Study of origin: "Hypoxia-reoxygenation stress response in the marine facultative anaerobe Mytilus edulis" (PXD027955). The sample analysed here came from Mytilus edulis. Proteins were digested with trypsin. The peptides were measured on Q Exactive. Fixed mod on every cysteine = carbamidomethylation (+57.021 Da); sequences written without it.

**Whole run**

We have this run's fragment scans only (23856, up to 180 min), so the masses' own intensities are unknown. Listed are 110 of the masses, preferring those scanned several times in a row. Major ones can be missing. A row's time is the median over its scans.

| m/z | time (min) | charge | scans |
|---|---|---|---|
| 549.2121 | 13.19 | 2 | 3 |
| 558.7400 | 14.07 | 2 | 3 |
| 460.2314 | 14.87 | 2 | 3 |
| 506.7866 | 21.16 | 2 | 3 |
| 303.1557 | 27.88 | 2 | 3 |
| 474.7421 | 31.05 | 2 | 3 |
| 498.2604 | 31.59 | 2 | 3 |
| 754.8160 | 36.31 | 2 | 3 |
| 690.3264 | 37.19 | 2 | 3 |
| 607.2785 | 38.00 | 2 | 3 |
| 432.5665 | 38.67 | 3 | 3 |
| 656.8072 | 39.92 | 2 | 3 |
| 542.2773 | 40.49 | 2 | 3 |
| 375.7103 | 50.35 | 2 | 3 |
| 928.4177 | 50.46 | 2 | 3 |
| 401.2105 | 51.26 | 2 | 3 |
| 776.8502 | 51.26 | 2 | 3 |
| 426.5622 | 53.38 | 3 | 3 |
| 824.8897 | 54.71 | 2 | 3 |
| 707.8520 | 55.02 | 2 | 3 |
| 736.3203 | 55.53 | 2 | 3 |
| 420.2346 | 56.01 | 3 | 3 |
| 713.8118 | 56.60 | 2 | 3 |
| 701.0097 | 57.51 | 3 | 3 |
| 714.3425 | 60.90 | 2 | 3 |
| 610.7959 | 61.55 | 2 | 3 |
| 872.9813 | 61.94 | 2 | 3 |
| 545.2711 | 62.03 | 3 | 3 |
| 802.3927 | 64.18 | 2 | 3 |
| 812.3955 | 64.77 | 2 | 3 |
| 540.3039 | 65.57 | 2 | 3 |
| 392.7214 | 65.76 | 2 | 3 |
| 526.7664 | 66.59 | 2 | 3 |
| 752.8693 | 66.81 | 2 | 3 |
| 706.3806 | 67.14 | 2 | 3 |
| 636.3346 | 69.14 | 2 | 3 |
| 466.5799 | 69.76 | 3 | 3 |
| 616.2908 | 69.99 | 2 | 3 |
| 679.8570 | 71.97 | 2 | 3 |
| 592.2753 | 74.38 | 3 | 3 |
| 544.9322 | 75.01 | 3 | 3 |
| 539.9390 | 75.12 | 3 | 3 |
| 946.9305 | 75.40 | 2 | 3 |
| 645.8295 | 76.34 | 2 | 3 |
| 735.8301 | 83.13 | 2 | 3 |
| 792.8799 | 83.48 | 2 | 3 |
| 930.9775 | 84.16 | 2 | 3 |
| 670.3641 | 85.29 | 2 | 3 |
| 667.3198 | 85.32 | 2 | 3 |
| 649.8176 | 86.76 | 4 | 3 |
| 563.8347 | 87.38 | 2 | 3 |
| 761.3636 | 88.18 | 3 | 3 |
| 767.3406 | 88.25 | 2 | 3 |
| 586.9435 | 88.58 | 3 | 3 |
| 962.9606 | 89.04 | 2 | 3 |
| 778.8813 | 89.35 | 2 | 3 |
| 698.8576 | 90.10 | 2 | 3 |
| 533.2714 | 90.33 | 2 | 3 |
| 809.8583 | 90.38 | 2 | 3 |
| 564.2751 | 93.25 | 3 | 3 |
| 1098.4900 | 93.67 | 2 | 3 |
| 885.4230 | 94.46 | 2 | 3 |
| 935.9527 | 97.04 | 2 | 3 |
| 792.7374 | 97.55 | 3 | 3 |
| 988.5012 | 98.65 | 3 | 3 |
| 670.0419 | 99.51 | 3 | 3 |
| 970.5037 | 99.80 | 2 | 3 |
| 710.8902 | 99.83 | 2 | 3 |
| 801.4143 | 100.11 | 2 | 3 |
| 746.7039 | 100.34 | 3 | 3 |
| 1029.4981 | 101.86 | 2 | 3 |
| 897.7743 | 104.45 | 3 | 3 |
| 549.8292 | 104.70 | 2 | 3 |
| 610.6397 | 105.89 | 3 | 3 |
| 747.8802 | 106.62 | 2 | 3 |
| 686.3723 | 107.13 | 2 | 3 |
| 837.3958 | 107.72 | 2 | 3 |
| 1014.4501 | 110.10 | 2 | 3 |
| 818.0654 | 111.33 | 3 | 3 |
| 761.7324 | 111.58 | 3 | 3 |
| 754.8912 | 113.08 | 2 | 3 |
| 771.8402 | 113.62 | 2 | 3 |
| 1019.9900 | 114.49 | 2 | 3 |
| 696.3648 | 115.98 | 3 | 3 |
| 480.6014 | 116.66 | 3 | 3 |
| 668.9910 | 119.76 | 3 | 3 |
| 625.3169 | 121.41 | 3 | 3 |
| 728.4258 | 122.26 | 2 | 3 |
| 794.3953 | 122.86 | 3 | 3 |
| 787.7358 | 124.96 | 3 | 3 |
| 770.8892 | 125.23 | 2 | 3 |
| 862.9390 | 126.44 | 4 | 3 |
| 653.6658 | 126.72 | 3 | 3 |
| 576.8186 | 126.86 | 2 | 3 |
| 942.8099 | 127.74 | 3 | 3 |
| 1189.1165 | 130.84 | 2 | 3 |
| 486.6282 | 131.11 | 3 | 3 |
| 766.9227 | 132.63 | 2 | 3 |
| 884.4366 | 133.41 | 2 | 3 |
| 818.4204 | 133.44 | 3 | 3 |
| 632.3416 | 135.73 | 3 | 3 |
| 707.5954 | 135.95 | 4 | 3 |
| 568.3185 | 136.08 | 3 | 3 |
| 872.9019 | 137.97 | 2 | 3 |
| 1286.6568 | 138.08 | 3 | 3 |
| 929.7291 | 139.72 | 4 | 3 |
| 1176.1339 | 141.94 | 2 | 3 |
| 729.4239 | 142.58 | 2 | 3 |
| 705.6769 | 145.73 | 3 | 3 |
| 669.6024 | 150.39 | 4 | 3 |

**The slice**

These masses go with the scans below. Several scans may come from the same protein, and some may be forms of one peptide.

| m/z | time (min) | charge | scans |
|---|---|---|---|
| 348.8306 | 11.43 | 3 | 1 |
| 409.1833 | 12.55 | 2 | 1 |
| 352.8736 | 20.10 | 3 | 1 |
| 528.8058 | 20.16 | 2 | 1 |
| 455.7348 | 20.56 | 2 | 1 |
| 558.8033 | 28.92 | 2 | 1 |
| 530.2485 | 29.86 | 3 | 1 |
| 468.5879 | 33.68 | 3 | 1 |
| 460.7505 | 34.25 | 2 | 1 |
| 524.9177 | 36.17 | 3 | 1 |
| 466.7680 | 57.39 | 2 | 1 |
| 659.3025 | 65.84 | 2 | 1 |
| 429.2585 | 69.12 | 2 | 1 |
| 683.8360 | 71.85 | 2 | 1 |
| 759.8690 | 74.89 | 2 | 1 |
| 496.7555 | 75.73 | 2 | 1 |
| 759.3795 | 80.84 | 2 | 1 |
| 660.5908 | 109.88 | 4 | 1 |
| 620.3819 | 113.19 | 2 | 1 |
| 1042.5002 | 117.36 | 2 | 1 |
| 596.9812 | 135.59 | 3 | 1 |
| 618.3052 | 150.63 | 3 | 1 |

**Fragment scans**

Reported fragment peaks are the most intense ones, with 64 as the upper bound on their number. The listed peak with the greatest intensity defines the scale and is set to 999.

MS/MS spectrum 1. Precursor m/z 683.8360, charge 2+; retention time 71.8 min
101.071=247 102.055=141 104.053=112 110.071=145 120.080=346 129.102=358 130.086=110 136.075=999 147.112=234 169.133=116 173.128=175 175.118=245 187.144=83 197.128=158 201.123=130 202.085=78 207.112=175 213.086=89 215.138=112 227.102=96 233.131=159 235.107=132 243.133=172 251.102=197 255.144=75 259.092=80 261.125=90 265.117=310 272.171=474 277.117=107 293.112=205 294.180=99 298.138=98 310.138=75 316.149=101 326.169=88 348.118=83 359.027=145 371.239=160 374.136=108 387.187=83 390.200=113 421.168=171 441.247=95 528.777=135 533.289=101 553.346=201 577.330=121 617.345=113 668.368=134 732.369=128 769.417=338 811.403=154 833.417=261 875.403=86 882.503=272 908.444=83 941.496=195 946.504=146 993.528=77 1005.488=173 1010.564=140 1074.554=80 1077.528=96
Interpreted peaks:
* 175.12 = y1
* 272.17 = y2
* 371.24 = y3
* 617.35 = y5
* 732.37 = y6
* 833.42 = y7
* 946.50 = y8
* 1074.55 = y9
* 293.11 = b2
* 421.17 = b3
* 255.14 = y2-NH3
* 553.35 = y5-CH4SO
* 668.37 = y6-CH4SO
* 769.42 = y7-CH4SO
* 882.50 = y8-CH4SO
* 1010.56 = y9-CH4SO
* 528.78 = y9-H2O 2+
* 265.12 = a2
* 101.07 = immonium Q
* 102.06 = immonium E
* 104.05 = immonium M
* 136.08 = immonium Y
Sequence: YEQLTDM[+15.9949]VVPR (confidence 99%)
From: V-type proton ATPase subunit C (MEDL_39104, A0A8S3T543)

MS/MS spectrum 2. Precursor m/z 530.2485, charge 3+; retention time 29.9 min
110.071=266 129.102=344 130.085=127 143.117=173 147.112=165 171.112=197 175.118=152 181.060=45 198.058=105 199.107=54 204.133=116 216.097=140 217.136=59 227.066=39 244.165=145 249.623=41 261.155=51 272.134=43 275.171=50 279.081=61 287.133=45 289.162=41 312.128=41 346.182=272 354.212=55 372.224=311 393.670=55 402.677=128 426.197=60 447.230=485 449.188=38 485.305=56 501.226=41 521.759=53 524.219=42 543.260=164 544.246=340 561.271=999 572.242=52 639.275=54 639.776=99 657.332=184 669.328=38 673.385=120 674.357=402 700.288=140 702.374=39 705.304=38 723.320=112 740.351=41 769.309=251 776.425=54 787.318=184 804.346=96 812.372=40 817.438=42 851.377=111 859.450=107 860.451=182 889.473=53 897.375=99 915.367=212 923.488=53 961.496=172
Interpreted peaks:
* 175.12 = y1
* 289.16 = y2
* 346.18 = y3
* 447.23 = y4
* 561.27 = y5
* 674.36 = y6
* 279.08 = b2
* 700.29 = b7
* 787.32 = b8
* 915.37 = b9
* 272.13 = y2-NH3
* 543.26 = y5-H2O
* 544.25 = y5-NH3
* 657.33 = y6-NH3
* 521.76 = y11-H2O 2+
* 723.32 = b8-CH4SO
* 769.31 = b8-H2O
* 851.38 = b9-CH4SO
* 897.38 = b9-H2O
* 449.19 = b9-H2O 2+
* 216.10 = SQ internal
* 110.07 = immonium H
Sequence: M[+15.9949]MLHGGGSQLNTGNR (confidence 50%) or MM[+15.9949]LHGGGSQLNTGNR (confidence 50%)
Same sequence; the site is what is uncertain.
From: Carnitine O-acetyltransferase (MEDL_67264, A0A8S3VE65)

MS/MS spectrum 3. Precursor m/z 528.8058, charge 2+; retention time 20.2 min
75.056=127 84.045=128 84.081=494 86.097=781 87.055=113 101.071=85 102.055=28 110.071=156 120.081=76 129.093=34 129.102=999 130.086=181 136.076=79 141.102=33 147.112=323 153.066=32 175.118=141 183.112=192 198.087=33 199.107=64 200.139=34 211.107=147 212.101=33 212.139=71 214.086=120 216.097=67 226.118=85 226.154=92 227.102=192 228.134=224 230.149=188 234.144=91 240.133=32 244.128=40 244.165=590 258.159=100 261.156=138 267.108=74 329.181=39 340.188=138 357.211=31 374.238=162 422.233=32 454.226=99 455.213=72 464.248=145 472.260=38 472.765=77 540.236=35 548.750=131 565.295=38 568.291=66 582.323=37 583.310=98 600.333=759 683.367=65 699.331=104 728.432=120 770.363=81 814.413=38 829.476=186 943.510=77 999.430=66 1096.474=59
Interpreted peaks:
* 147.11 = y1
* 261.16 = y2
* 374.24 = y3
* 600.33 = y5
* 728.43 = y6
* 829.48 = y7
* 943.51 = y8
* 472.26 = y8 2+
* 228.13 = b2
* 329.18 = b3
* 683.37 = b6
* 129.10 = y1-H2O
* 130.09 = y1-NH3
* 244.13 = y2-NH3
* 357.21 = y3-NH3
* 582.32 = y5-H2O
* 583.31 = y5-NH3
* 211.11 = b2-NH3
* 200.14 = a2
* 340.19 = PEL internal
* 454.23 = PELN internal
* 84.05 = immonium E-H2O
* 84.08 = immonium K-NH3
* 86.10 = immonium L/I
* 87.06 = immonium N
* 102.06 = immonium E
Sequence: LNTKPELNK (confidence 99%)
From: VPS13A_C (MEDL_35126, A0A8S3ST88)

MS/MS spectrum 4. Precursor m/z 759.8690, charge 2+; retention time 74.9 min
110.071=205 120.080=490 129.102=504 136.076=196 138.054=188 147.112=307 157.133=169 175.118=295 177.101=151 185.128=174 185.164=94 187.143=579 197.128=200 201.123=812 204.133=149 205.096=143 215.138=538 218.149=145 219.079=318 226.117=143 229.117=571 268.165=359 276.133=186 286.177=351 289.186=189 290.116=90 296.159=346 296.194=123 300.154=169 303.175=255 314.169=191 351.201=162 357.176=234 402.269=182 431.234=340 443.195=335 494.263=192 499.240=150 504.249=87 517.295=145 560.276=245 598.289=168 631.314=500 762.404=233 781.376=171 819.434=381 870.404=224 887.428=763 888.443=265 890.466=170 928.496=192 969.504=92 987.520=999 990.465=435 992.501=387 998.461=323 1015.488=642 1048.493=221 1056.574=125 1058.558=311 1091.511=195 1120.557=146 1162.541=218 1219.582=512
Interpreted peaks:
* 175.12 = y1
* 303.18 = y3
* 431.23 = y4
* 560.28 = y5
* 631.31 = y6
* 887.43 = y8
* 1015.49 = y9
* 1219.58 = y11
* 229.12 = b2
* 300.15 = b3
* 357.18 = b4
* 504.25 = b5
* 998.46 = y9-NH3
* 499.24 = y9-H2O 2+
* 870.40 = b8-H2O
* 201.12 = a2
* 276.13 = AGF internal
* 120.08 = immonium F
Sequence: DLAGFQQQAEQGAR (confidence 99%)
From: Citramalyl-CoA lyase, mitochondrial (MEDL_57689, A0A8S3US95)
Probably co-isolated: EIAM[+15.9949]APAGPGAFSVGK, charge 2, m/z 759.88; its peaks: y1 147.11, y2 204.13, b3 314.17, y9 819.43, y10 890.47, y11 987.52, y12 1058.56

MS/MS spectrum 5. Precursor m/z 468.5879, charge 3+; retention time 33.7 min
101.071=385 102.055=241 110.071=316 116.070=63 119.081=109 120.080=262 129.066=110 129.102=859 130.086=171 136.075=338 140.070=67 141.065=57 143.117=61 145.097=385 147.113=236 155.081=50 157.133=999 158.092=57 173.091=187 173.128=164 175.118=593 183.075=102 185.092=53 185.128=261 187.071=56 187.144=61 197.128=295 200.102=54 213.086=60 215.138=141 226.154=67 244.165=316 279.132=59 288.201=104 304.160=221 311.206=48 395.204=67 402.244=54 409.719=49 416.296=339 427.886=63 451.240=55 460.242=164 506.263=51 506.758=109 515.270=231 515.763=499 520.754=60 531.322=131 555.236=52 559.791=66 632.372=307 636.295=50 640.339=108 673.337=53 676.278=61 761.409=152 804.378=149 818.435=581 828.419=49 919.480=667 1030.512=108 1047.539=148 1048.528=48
Interpreted peaks:
* 175.12 = y1
* 288.20 = y2
* 416.30 = y3
* 531.32 = y4
* 632.37 = y5
* 761.41 = y6
* 818.44 = y7
* 409.72 = y7 2+
* 919.48 = y8
* 460.24 = y8 2+
* 1047.54 = y9
* 559.79 = y10 2+
* 185.13 = b2
* 158.09 = y1-NH3
* 451.24 = y8-H2O 2+
* 1030.51 = y9-NH3
* 515.27 = y9-H2O 2+
* 515.76 = y9-NH3 2+
* 157.13 = a2
* 145.10 = TA-CO internal
* 155.08 = TA-H2O internal
* 173.09 = TA internal
* 187.07 = GE internal
* 187.14 = LT-CO internal
* 197.13 = LT-H2O internal
* 200.10 = AQ internal
* 215.14 = LT internal
* 101.07 = immonium Q
* 102.06 = immonium E
Sequence: ALTAQTGETDKIR (confidence 99%)
From: EIPR1 (MEDL_40628, A0A8S3TA19)

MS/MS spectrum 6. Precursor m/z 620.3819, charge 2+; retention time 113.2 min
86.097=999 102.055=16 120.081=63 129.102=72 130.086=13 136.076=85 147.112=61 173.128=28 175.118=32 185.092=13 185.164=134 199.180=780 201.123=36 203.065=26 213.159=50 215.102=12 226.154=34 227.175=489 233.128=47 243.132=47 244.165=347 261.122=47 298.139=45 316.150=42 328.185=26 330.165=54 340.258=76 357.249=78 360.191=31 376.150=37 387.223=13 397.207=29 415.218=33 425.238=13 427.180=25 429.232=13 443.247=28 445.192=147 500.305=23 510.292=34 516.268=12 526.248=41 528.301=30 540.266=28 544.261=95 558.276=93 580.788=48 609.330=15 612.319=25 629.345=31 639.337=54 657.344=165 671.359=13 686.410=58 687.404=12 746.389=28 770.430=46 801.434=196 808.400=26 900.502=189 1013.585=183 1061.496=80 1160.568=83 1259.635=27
Interpreted peaks:
* 147.11 = y1
* 244.17 = y2
* 357.25 = y3
* 686.41 = y6
* 801.43 = y7
* 900.50 = y8
* 1013.59 = y9
* 227.18 = b2
* 340.26 = b3
* 129.10 = y1-H2O
* 130.09 = y1-NH3
* 226.15 = y2-H2O
* 199.18 = a2
* 173.13 = SL-CO internal
* 185.16 = IV-CO internal
* 201.12 = SL internal
* 203.07 = DS internal
* 213.16 = IV internal
* 215.10 = VD internal
* 243.13 = LE internal
* 298.14 = DSL-H2O internal
* 316.15 = DSL internal
* 328.19 = IVD internal
* 330.17 = SLE internal
* 415.22 = IVDS internal
* 443.25 = SLEI internal
* 445.19 = DSLE internal
* 86.10 = immonium L/I
* 102.06 = immonium E
Sequence: LIIVDSLEIPK (confidence 99%)
From: Large ribosomal subunit protein uL4m (MEDL_62930, A0A8S3VAX0)

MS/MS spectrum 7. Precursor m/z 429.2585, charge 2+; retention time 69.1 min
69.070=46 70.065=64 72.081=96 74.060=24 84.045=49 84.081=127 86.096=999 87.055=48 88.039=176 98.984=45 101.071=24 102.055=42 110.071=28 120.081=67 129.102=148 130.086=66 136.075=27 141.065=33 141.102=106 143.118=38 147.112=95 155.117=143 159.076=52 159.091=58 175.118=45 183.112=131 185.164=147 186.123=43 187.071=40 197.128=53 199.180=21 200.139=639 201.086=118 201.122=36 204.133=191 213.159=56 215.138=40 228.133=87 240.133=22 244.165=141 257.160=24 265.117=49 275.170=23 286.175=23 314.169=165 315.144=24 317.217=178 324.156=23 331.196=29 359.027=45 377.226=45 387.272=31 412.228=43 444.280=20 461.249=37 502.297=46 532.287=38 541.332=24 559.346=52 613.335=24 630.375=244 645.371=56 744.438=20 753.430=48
Interpreted peaks:
* 147.11 = y1
* 204.13 = y2
* 317.22 = y3
* 559.35 = y5
* 630.38 = y6
* 228.13 = b2
* 129.10 = y1-H2O
* 130.09 = y1-NH3
* 186.12 = y2-H2O
* 541.33 = y5-H2O
* 87.06 = a1
* 200.14 = a2
* 201.09 = AE internal
* 314.17 = IAE internal
* 84.05 = immonium E-H2O
* 84.08 = immonium K-NH3
* 86.10 = immonium L/I
* 102.06 = immonium E
Sequence: NIAEIIGK (confidence 98%)
From: V-type proton ATPase subunit C (MEDL_39104, A0A8S3T543)

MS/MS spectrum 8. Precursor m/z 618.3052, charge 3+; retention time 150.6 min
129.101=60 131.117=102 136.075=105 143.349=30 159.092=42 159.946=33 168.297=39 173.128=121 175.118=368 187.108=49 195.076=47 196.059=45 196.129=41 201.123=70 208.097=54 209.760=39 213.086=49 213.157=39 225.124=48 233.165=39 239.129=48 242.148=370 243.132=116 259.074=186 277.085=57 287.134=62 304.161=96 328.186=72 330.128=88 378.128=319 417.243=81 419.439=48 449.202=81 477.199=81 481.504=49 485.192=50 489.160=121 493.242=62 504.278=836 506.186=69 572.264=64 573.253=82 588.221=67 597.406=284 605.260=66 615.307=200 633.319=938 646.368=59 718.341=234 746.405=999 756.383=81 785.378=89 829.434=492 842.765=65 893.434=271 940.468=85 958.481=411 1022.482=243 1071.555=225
Interpreted peaks:
* 175.12 = y1
* 304.16 = y2
* 417.24 = y3
* 504.28 = y4
* 633.32 = y5
* 746.41 = y6
* 893.43 = y7
* 1022.48 = y8
* 242.15 = b2
* 718.34 = b6
* 287.13 = y2-NH3
* 615.31 = y5-H2O
* 958.48 = y8-CH4SO
* 225.12 = b2-NH3
* 173.13 = SL-CO internal
* 201.12 = SL internal
* 213.16 = VL internal
* 243.13 = LE internal
* 259.07 = EM[+15.9949]-H2O internal
* 277.09 = EM[+15.9949] internal
* 328.19 = DVL internal
* 330.13 = DDV internal
* 378.13 = FDD internal
* 477.20 = FDDV internal
* 506.19 = QFDD internal
Sequence: LQFDDVLEM[+15.9949]LESLER (confidence 99%)
From: VPS13A_C (MEDL_35126, A0A8S3ST88)

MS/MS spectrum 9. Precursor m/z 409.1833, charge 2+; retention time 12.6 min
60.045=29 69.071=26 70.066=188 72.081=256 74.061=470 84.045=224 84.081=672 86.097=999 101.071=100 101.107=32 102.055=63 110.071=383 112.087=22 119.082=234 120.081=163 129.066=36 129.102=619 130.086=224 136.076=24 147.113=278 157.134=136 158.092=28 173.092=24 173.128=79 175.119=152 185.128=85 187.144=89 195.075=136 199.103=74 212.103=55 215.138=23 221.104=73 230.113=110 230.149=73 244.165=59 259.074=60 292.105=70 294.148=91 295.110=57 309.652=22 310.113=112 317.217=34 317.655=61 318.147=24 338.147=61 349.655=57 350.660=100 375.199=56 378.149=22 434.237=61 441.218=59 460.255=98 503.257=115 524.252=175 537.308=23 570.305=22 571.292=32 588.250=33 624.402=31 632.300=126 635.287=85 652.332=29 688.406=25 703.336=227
Interpreted peaks: none made
Sequence: unassigned

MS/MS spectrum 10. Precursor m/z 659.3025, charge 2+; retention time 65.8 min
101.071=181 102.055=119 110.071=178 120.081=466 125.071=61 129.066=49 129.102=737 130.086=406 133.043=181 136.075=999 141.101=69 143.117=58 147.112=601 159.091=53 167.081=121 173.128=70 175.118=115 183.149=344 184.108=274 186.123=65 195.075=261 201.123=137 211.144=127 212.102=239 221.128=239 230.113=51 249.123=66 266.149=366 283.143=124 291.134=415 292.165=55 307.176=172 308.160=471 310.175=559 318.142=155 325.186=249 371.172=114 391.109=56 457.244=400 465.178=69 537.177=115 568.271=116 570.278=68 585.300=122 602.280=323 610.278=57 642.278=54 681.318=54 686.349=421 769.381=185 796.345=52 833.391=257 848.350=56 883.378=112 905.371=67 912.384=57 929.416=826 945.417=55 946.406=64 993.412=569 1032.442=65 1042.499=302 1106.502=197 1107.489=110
Interpreted peaks:
* 147.11 = y1
* 310.18 = y2
* 457.24 = y3
* 585.30 = y4
* 686.35 = y5
* 833.39 = y6
* 993.41 = y7
* 1106.50 = y8
* 602.28 = y9 2+
* 212.10 = b2
* 325.19 = b3
* 129.10 = y1-H2O
* 130.09 = y1-NH3
* 292.17 = y2-H2O
* 568.27 = y4-NH3
* 769.38 = y6-CH4SO
* 929.42 = y7-CH4SO
* 1042.50 = y8-CH4SO
* 570.28 = y9-CH4SO 2+
* 195.08 = b2-NH3
* 307.18 = b3-H2O
* 308.16 = b3-NH3
* 1107.49 = b9-CH4SO
* 184.11 = a2
* 183.15 = PL-CO internal
* 211.14 = PL internal
* 230.11 = TQ internal
* 371.17 = PLC internal
* 537.18 = CM[+15.9949]TQ internal
* 101.07 = immonium Q
* 120.08 = immonium F
* 133.04 = immonium C(cam)
* 136.08 = immonium Y
Sequence: NPLCM[+15.9949]TQFYK (confidence 99%)
From: Carnitine O-acetyltransferase (MEDL_67264, A0A8S3VE65)

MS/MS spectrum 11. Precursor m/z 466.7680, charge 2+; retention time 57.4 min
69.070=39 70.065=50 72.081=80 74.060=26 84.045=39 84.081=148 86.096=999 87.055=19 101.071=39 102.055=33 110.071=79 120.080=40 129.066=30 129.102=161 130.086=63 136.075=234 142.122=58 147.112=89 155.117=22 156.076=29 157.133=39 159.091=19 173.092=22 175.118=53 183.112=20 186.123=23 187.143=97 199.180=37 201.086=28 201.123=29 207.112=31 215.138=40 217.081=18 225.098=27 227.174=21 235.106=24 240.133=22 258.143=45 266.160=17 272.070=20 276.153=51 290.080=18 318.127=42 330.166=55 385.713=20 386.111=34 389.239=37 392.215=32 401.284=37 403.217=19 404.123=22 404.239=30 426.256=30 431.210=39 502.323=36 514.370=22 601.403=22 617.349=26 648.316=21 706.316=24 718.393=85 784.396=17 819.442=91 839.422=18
Interpreted peaks:
* 147.11 = y1
* 276.15 = y2
* 389.24 = y3
* 502.32 = y4
* 617.35 = y5
* 718.39 = y6
* 819.44 = y7
* 215.14 = b2
* 431.21 = b4
* 129.10 = y1-H2O
* 130.09 = y1-NH3
* 258.14 = y2-H2O
* 187.14 = a2
* 403.22 = a4
* 199.18 = LI-CO internal
* 217.08 = TD internal
* 227.17 = LI internal
* 318.13 = TTD internal
* 330.17 = TDL internal
* 74.06 = immonium T
* 84.05 = immonium E-H2O
* 84.08 = immonium K-NH3
* 86.10 = immonium L/I
* 102.06 = immonium E
Sequence: ITTDLIEK (confidence 99%)
From: V-type proton ATPase subunit C (MEDL_39104, A0A8S3T543)

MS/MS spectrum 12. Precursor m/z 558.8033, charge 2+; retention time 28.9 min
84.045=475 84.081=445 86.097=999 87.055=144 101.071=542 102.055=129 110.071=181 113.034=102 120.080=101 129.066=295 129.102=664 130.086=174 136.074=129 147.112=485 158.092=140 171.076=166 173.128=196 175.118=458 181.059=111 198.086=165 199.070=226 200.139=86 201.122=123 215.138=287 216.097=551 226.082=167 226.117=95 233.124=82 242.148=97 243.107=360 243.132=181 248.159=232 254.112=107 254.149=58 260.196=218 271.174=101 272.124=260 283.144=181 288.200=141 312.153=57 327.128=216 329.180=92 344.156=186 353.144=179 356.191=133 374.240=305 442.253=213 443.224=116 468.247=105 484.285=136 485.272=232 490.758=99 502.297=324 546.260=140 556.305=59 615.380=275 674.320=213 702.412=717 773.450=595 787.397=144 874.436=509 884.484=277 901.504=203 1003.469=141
Interpreted peaks:
* 147.11 = y1
* 260.20 = y2
* 374.24 = y3
* 502.30 = y4
* 615.38 = y5
* 702.41 = y6
* 773.45 = y7
* 901.50 = y8
* 216.10 = b2
* 344.16 = b3
* 129.10 = y1-H2O
* 130.09 = y1-NH3
* 484.29 = y4-H2O
* 485.27 = y4-NH3
* 884.48 = y8-NH3
* 442.25 = y8-H2O 2+
* 198.09 = b2-H2O
* 199.07 = b2-NH3
* 327.13 = b3-NH3
* 173.13 = SI-CO internal
* 201.12 = SI internal
* 242.15 = IQ internal
* 243.11 = NQ internal
* 329.18 = SIQ internal
* 356.19 = IQN internal
* 443.22 = SIQN internal
* 84.05 = immonium Q-NH3
* 84.08 = immonium K-NH3
* 86.10 = immonium L/I
* 87.06 = immonium N
* 101.07 = immonium Q
Sequence: TNQASIQNIK (confidence 99%)
From: Carnitine O-acetyltransferase (MEDL_67264, A0A8S3VE65)

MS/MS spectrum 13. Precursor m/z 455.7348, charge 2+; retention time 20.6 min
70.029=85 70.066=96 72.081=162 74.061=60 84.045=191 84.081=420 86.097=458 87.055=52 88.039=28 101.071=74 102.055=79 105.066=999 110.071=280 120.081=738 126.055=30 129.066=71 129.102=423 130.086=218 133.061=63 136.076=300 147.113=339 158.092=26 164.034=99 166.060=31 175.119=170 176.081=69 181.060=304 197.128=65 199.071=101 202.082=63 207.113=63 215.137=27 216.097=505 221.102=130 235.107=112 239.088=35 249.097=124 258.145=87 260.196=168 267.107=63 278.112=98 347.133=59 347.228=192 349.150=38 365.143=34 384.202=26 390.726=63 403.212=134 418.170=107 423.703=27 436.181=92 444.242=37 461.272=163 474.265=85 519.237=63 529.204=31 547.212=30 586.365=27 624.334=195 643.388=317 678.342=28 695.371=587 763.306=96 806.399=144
Interpreted peaks:
* 147.11 = y1
* 260.20 = y2
* 347.23 = y3
* 461.27 = y4
* 624.33 = y5
* 695.37 = y6
* 216.10 = b2
* 129.10 = y1-H2O
* 130.09 = y1-NH3
* 444.24 = y4-NH3
* 678.34 = y6-NH3
* 806.40 = y7-NH3
* 403.21 = y7-H2O 2+
* 199.07 = b2-NH3
* 547.21 = b5-NH3
* 347.13 = YNS-H2O internal
* 349.15 = AYN internal
* 365.14 = YNS internal
* 436.18 = AYNS internal
* 84.05 = immonium Q-NH3
* 84.08 = immonium K-NH3
* 86.10 = immonium L/I
* 87.06 = immonium N
* 101.07 = immonium Q
* 136.08 = immonium Y
Sequence: SQAYNSLK (confidence 99%)
From: V-type proton ATPase subunit C (MEDL_39104, A0A8S3T543)

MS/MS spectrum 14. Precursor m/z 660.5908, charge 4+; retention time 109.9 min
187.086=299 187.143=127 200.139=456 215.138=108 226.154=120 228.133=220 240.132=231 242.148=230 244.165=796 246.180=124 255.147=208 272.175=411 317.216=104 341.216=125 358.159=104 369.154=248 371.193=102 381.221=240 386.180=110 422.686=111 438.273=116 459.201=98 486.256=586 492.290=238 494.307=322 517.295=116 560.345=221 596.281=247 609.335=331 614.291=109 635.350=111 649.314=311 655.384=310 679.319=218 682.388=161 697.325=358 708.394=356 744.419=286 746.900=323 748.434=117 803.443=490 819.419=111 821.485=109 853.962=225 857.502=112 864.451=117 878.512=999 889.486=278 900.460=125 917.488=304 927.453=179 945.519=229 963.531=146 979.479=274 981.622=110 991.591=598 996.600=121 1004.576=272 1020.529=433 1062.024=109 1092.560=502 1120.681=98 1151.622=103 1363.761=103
Interpreted peaks:
* 244.17 = y2
* 381.22 = y3
* 494.31 = y4
* 609.34 = y5
* 708.39 = y6
* 821.49 = y7
* 878.51 = y8
* 991.59 = y9
* 560.35 = y10 2+
* 1363.76 = y12
* 682.39 = y12 2+
* 746.90 = y13 2+
* 803.44 = y14 2+
* 853.96 = y15 2+
* 889.49 = y16 2+
* 386.18 = b3
* 614.29 = b5
* 226.15 = y2-H2O
* 1062.02 = y19-H2O 2+
* 369.15 = b3-NH3
* 596.28 = b5-H2O
* 697.33 = b6-H2O
* 187.14 = TL-CO internal
* 215.14 = TL internal
* 358.16 = LED internal
* 486.26 = DEKL internal
Sequence: QAWLDTM[+15.9949]ATLEDEKLGIVDLHPK (confidence 99%)
From: Large ribosomal subunit protein uL4m (MEDL_62930, A0A8S3VAX0)

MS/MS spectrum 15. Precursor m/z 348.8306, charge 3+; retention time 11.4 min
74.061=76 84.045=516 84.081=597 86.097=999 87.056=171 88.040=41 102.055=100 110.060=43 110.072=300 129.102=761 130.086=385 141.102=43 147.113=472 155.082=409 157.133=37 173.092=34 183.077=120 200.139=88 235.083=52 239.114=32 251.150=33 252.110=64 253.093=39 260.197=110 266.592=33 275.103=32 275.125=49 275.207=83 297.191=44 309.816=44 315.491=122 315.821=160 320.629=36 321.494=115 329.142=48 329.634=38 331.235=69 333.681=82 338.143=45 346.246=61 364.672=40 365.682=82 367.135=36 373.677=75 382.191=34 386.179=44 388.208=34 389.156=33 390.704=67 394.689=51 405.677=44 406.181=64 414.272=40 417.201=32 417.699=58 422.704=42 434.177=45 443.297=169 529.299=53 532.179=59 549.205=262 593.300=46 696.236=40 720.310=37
Interpreted peaks:
* 147.11 = y1
* 74.06 = y1 2+
* 260.20 = y2
* 331.24 = y3
* 593.30 = y5
* 365.68 = y6 2+
* 422.70 = y7 2+
* 129.10 = y1-H2O
* 130.09 = y1-NH3
* 414.27 = y4-CH4SO
* 529.30 = y5-CH4SO
* 333.68 = y6-CH4SO 2+
* 390.70 = y7-CH4SO 2+
* 183.08 = b2-H2O
* 434.18 = b4-H2O
* 549.21 = b5-H2O
* 275.10 = b5-H2O 2+
* 696.24 = b6-H2O
* 102.06 = a1
* 173.09 = a2
* 367.14 = NHD internal
* 84.05 = immonium E-H2O
* 84.08 = immonium K-NH3
* 86.10 = immonium L/I
* 87.06 = immonium N
* 88.04 = immonium D
* 110.07 = immonium H
Sequence: EANHDM[+15.9949]ALK (confidence 99%)
From: glutamate-5-semialdehyde dehydrogenase (MEDL_37735, A0A8S3SSL5)

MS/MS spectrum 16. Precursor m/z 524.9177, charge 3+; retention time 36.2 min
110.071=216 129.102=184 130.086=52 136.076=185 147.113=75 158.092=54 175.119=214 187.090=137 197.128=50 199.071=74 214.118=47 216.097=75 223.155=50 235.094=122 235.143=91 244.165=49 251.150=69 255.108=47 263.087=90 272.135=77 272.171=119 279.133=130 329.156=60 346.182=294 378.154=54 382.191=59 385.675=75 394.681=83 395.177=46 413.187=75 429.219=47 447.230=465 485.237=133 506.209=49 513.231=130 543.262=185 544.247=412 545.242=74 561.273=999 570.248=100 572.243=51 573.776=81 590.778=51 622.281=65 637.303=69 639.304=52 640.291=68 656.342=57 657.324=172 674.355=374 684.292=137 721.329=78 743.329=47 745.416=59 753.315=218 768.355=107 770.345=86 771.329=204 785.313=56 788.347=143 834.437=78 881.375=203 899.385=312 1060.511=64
Interpreted peaks:
* 175.12 = y1
* 346.18 = y3
* 447.23 = y4
* 561.27 = y5
* 674.36 = y6
* 1060.51 = y11
* 263.09 = b2
* 513.23 = b4
* 570.25 = b5
* 684.29 = b7
* 771.33 = b8
* 899.39 = b9
* 158.09 = y1-NH3
* 272.14 = y2-NH3
* 329.16 = y3-NH3
* 429.22 = y4-H2O
* 543.26 = y5-H2O
* 544.25 = y5-NH3
* 656.34 = y6-H2O
* 657.32 = y6-NH3
* 590.78 = y12-NH3 2+
* 753.32 = b8-H2O
* 881.38 = b9-H2O
* 235.09 = a2
* 485.24 = a4
* 743.33 = a8
* 216.10 = SQ internal
* 223.16 = LH-CO internal
* 251.15 = LH internal
* 382.19 = MLH internal
* 110.07 = immonium H
Sequence: MMLHGGGSQLNTGNR (confidence 99%)
From: Carnitine O-acetyltransferase (MEDL_67264, A0A8S3VE65)

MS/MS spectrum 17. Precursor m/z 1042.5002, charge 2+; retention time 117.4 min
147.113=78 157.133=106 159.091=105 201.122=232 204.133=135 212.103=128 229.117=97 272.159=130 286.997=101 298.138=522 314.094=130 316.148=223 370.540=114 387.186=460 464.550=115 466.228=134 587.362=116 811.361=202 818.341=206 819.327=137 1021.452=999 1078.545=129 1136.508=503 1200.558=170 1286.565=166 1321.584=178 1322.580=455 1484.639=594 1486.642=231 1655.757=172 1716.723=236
Interpreted peaks:
* 147.11 = y1
* 204.13 = y2
* 466.23 = y4
* 1021.45 = y9
* 1321.58 = y11
* 1484.64 = y12
* 229.12 = b2
* 316.15 = b3
* 298.14 = b3-H2O
* 201.12 = a2
* 212.10 = NP internal
* 272.16 = SLA internal
* 387.19 = DSLA internal
* 159.09 = immonium W
* 1322.58 = y11 isotope
Sequence: LDSLAVYWNPNSEQFDGK via the M+1 peak (confidence 90%)
From: VPS13A_C (MEDL_35126, A0A8S3ST88)

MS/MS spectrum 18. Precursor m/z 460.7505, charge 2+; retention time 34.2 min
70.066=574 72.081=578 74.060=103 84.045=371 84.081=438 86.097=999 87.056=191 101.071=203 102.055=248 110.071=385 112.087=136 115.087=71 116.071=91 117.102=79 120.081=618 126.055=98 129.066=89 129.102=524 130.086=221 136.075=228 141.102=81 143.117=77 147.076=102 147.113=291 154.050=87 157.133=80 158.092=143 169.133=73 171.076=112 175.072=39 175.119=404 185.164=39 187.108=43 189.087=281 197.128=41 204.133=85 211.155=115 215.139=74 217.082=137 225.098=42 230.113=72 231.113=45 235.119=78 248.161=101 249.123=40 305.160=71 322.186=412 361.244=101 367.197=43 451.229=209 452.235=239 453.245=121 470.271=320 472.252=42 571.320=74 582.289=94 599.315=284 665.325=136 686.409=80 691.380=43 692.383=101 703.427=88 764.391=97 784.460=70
Interpreted peaks:
* 175.12 = y1
* 322.19 = y2
* 451.23 = y3
* 665.33 = y5
* 764.39 = y6
* 470.27 = b4
* 599.32 = b5
* 158.09 = y1-NH3
* 305.16 = y2-NH3
* 453.25 = b4-NH3
* 582.29 = b5-NH3
* 571.32 = a5
* 452.24 = prec-NH3 2+
* 72.08 = immonium V
* 84.05 = immonium E-H2O
* 102.06 = immonium E
* 112.09 = immonium R-NH3
* 120.08 = immonium F
Sequence: RVVDEFR (confidence 99%)
From: V-type proton ATPase subunit C (MEDL_39104, A0A8S3T543)

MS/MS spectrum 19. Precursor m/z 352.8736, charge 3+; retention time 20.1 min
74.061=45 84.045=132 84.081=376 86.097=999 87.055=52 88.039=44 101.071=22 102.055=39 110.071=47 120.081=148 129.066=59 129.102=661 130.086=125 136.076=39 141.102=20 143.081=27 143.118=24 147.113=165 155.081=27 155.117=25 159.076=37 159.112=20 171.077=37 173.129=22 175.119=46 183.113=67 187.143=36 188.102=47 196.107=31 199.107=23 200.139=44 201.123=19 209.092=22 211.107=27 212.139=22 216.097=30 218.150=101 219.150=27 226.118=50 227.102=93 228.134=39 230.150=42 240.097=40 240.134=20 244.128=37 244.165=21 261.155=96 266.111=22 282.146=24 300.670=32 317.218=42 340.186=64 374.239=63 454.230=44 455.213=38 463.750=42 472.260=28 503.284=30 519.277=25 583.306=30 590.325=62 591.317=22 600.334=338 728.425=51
The same neutral mass as scan 3, at another charge and at about the same time. The peaks in common include that scan's b2, y1, y2, y3, y5, y6 and y8 2+.
Interpreted peaks:
* 147.11 = y1
* 74.06 = y1 2+
* 261.16 = y2
* 374.24 = y3
* 503.28 = y4
* 600.33 = y5
* 300.67 = y5 2+
* 728.43 = y6
* 472.26 = y8 2+
* 228.13 = b2
* 129.10 = y1-H2O
* 130.09 = y1-NH3
* 244.13 = y2-NH3
* 583.31 = y5-NH3
* 463.75 = y8-NH3 2+
* 211.11 = b2-NH3
* 200.14 = a2
* 188.10 = NT-CO internal
* 199.11 = PE-CO internal
* 209.09 = PE-H2O internal
* 212.14 = TK-H2O internal
* 216.10 = NT internal
* 227.10 = PE internal
* 230.15 = TK internal
* 340.19 = PEL internal
* 454.23 = PELN internal
* 84.05 = immonium E-H2O
* 84.08 = immonium K-NH3
* 86.10 = immonium L/I
* 87.06 = immonium N
* 102.06 = immonium E
Sequence: LNTKPELNK (confidence 99%)
From: VPS13A_C (MEDL_35126, A0A8S3ST88)

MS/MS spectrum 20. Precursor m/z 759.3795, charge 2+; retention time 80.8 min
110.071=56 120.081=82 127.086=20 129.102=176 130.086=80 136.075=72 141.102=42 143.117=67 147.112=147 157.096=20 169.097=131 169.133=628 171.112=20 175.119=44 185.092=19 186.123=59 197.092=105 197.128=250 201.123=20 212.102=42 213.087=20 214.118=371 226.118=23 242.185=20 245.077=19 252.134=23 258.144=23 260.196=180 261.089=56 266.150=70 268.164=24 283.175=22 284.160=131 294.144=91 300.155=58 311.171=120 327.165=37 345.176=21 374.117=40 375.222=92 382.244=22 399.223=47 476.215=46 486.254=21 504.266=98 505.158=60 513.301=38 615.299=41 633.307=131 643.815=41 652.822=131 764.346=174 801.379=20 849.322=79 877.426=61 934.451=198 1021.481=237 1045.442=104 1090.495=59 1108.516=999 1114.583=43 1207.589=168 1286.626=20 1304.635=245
Interpreted peaks:
* 147.11 = y1
* 260.20 = y2
* 375.22 = y3
* 504.27 = y4
* 633.31 = y5
* 764.35 = y6
* 877.43 = y7
* 934.45 = y8
* 1021.48 = y9
* 1108.52 = y10
* 1207.59 = y11
* 1304.64 = y12
* 652.82 = y12 2+
* 214.12 = b2
* 311.17 = b3
* 129.10 = y1-H2O
* 130.09 = y1-NH3
* 242.19 = y2-H2O
* 486.25 = y4-H2O
* 615.30 = y5-H2O
* 1286.63 = y12-H2O
* 643.82 = y12-H2O 2+
* 197.09 = b2-NH3
* 294.14 = b3-NH3
* 186.12 = a2
* 283.18 = a3
* 143.12 = GL-CO internal
* 169.13 = PV-CO internal
* 171.11 = GL internal
* 197.13 = PV internal
* 212.10 = NP internal
* 245.08 = ED internal
* 258.14 = SGL internal
* 261.09 = ME internal
* 266.15 = PVS-H2O internal
* 284.16 = PVS internal
* 345.18 = SSGL internal
* 374.12 = EED internal
* 505.16 = MEED internal
Sequence: VNPVSSGLMEEDLK (confidence 99%)
From: Citramalyl-CoA lyase, mitochondrial (MEDL_57689, A0A8S3US95)

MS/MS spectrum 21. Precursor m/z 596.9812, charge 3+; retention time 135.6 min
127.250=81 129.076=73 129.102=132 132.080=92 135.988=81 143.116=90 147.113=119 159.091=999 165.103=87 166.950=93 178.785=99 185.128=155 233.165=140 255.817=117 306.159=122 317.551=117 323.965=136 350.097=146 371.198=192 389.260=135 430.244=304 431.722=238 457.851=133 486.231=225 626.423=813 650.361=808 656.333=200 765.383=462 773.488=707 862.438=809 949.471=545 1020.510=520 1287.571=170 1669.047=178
Interpreted peaks:
* 650.36 = y5
* 765.38 = y6
* 862.44 = y7
* 431.72 = y7 2+
* 949.47 = y8
* 1020.51 = y9
* 656.33 = b6
* 143.12 = a2
* 185.13 = AI internal
* 486.23 = ADLW internal
* 159.09 = immonium W
Sequence: VADLWAIASPDFQISR (confidence 90%)
From: Transmembrane protein (MEDL_47680, A0A8S3TV84)

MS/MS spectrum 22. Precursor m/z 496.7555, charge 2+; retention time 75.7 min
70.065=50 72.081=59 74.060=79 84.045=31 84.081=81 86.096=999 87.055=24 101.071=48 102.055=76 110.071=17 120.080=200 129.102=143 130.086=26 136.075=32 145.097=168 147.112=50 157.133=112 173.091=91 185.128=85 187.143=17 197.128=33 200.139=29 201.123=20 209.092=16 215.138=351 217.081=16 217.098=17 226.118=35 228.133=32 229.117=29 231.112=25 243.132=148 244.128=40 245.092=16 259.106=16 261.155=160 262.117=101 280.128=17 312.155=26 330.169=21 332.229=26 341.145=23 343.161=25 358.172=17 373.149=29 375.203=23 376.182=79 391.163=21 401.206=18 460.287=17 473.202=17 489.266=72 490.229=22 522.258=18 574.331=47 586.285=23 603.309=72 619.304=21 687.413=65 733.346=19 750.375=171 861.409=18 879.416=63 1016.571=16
Interpreted peaks:
* 147.11 = y1
* 261.16 = y2
* 376.18 = y3
* 489.27 = y4
* 603.31 = y5
* 750.38 = y6
* 879.42 = y7
* 243.13 = b2
* 129.10 = y1-H2O
* 130.09 = y1-NH3
* 244.13 = y2-NH3
* 358.17 = y3-H2O
* 586.29 = y5-NH3
* 733.35 = y6-NH3
* 861.41 = y7-H2O
* 215.14 = a2
* 200.14 = NL-CO internal
* 201.12 = LD-CO internal
* 228.13 = NL internal
* 229.12 = LD internal
* 262.12 = FN internal
* 343.16 = NLD internal
* 373.15 = EFN-H2O internal
* 375.20 = FNL internal
* 391.16 = EFN internal
* 490.23 = FNLD internal
* 84.05 = immonium E-H2O
* 84.08 = immonium K-NH3
* 86.10 = immonium L/I
* 87.06 = immonium N
* 102.06 = immonium E
* 120.08 = immonium F
Sequence: LEFNLDNK (confidence 99%)
From: Carnitine O-acetyltransferase (MEDL_67264, A0A8S3VE65)

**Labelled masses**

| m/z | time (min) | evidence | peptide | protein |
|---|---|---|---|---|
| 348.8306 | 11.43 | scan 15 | EANHDM[+15.9949]ALK | glutamate-5-semialdehyde dehydrogenase (A0A8S3SSL5) |
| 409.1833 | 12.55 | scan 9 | unknown | - |
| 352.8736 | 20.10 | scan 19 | LNTKPELNK | VPS13A_C (A0A8S3ST88) |
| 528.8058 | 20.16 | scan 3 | LNTKPELNK | VPS13A_C (A0A8S3ST88) |
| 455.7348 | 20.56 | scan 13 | SQAYNSLK | V-type proton ATPase subunit C (A0A8S3T543) |
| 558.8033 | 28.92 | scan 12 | TNQASIQNIK | Carnitine O-acetyltransferase (A0A8S3VE65) |
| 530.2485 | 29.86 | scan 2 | M[+15.9949]MLHGGGSQLNTGNR (site uncertain) | Carnitine O-acetyltransferase (A0A8S3VE65) |
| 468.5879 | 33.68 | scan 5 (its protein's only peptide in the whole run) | ALTAQTGETDKIR | EIPR1 (A0A8S3TA19) (rests on one peptide) |
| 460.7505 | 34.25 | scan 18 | RVVDEFR | V-type proton ATPase subunit C (A0A8S3T543) |
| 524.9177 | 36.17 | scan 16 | MMLHGGGSQLNTGNR | Carnitine O-acetyltransferase (A0A8S3VE65) |
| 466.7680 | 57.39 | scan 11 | ITTDLIEK | V-type proton ATPase subunit C (A0A8S3T543) |
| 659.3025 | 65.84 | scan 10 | NPLCM[+15.9949]TQFYK | Carnitine O-acetyltransferase (A0A8S3VE65) |
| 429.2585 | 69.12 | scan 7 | NIAEIIGK | V-type proton ATPase subunit C (A0A8S3T543) |
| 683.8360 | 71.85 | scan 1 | YEQLTDM[+15.9949]VVPR | V-type proton ATPase subunit C (A0A8S3T543) |
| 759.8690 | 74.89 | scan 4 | DLAGFQQQAEQGAR | Citramalyl-CoA lyase, mitochondrial (A0A8S3US95) |
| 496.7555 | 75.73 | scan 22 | LEFNLDNK | Carnitine O-acetyltransferase (A0A8S3VE65) |
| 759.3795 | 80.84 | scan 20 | VNPVSSGLMEEDLK | Citramalyl-CoA lyase, mitochondrial (A0A8S3US95) |
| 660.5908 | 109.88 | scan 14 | QAWLDTM[+15.9949]ATLEDEKLGIVDLHPK | Large ribosomal subunit protein uL4m (A0A8S3VAX0) |
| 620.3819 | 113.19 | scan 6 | LIIVDSLEIPK | Large ribosomal subunit protein uL4m (A0A8S3VAX0) |
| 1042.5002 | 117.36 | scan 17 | LDSLAVYWNPNSEQFDGK via the M+1 peak | VPS13A_C (A0A8S3ST88) |
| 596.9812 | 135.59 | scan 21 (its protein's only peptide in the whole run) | VADLWAIASPDFQISR | Transmembrane protein (A0A8S3TV84) (rests on one peptide) |
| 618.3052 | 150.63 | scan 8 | LQFDDVLEM[+15.9949]LESLER | VPS13A_C (A0A8S3ST88) |

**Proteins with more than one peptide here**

- Scans 1, 7, 11, 13 and 18: 5 peptides of V-type proton ATPase subunit C (MEDL_39104, A0A8S3T543). These scans cover residues 90-97, 110-117, 171-181, 202-208 and 345-352 of its 352 residues.
- Scans 2, 10, 12, 16 and 22: 4 peptides of Carnitine O-acetyltransferase (MEDL_67264, A0A8S3VE65). These scans cover residues 114-123, 219-228, 254-268 and 328-335 of its 573 residues.
- Scans 3, 8, 17 and 19: 3 peptides of VPS13A_C (MEDL_35126, A0A8S3ST88). These scans cover residues 245-262, 299-307 and 329-343 of its 427 residues.
- Scans 4 and 20: 2 peptides of Citramalyl-CoA lyase, mitochondrial (MEDL_57689, A0A8S3US95). These scans cover residues 205-218 and 348-361 of its 438 residues.
- Scans 6 and 14: 2 peptides of Large ribosomal subunit protein uL4m (MEDL_62930, A0A8S3VAX0). These scans cover residues 72-94 and 182-192 of its 285 residues.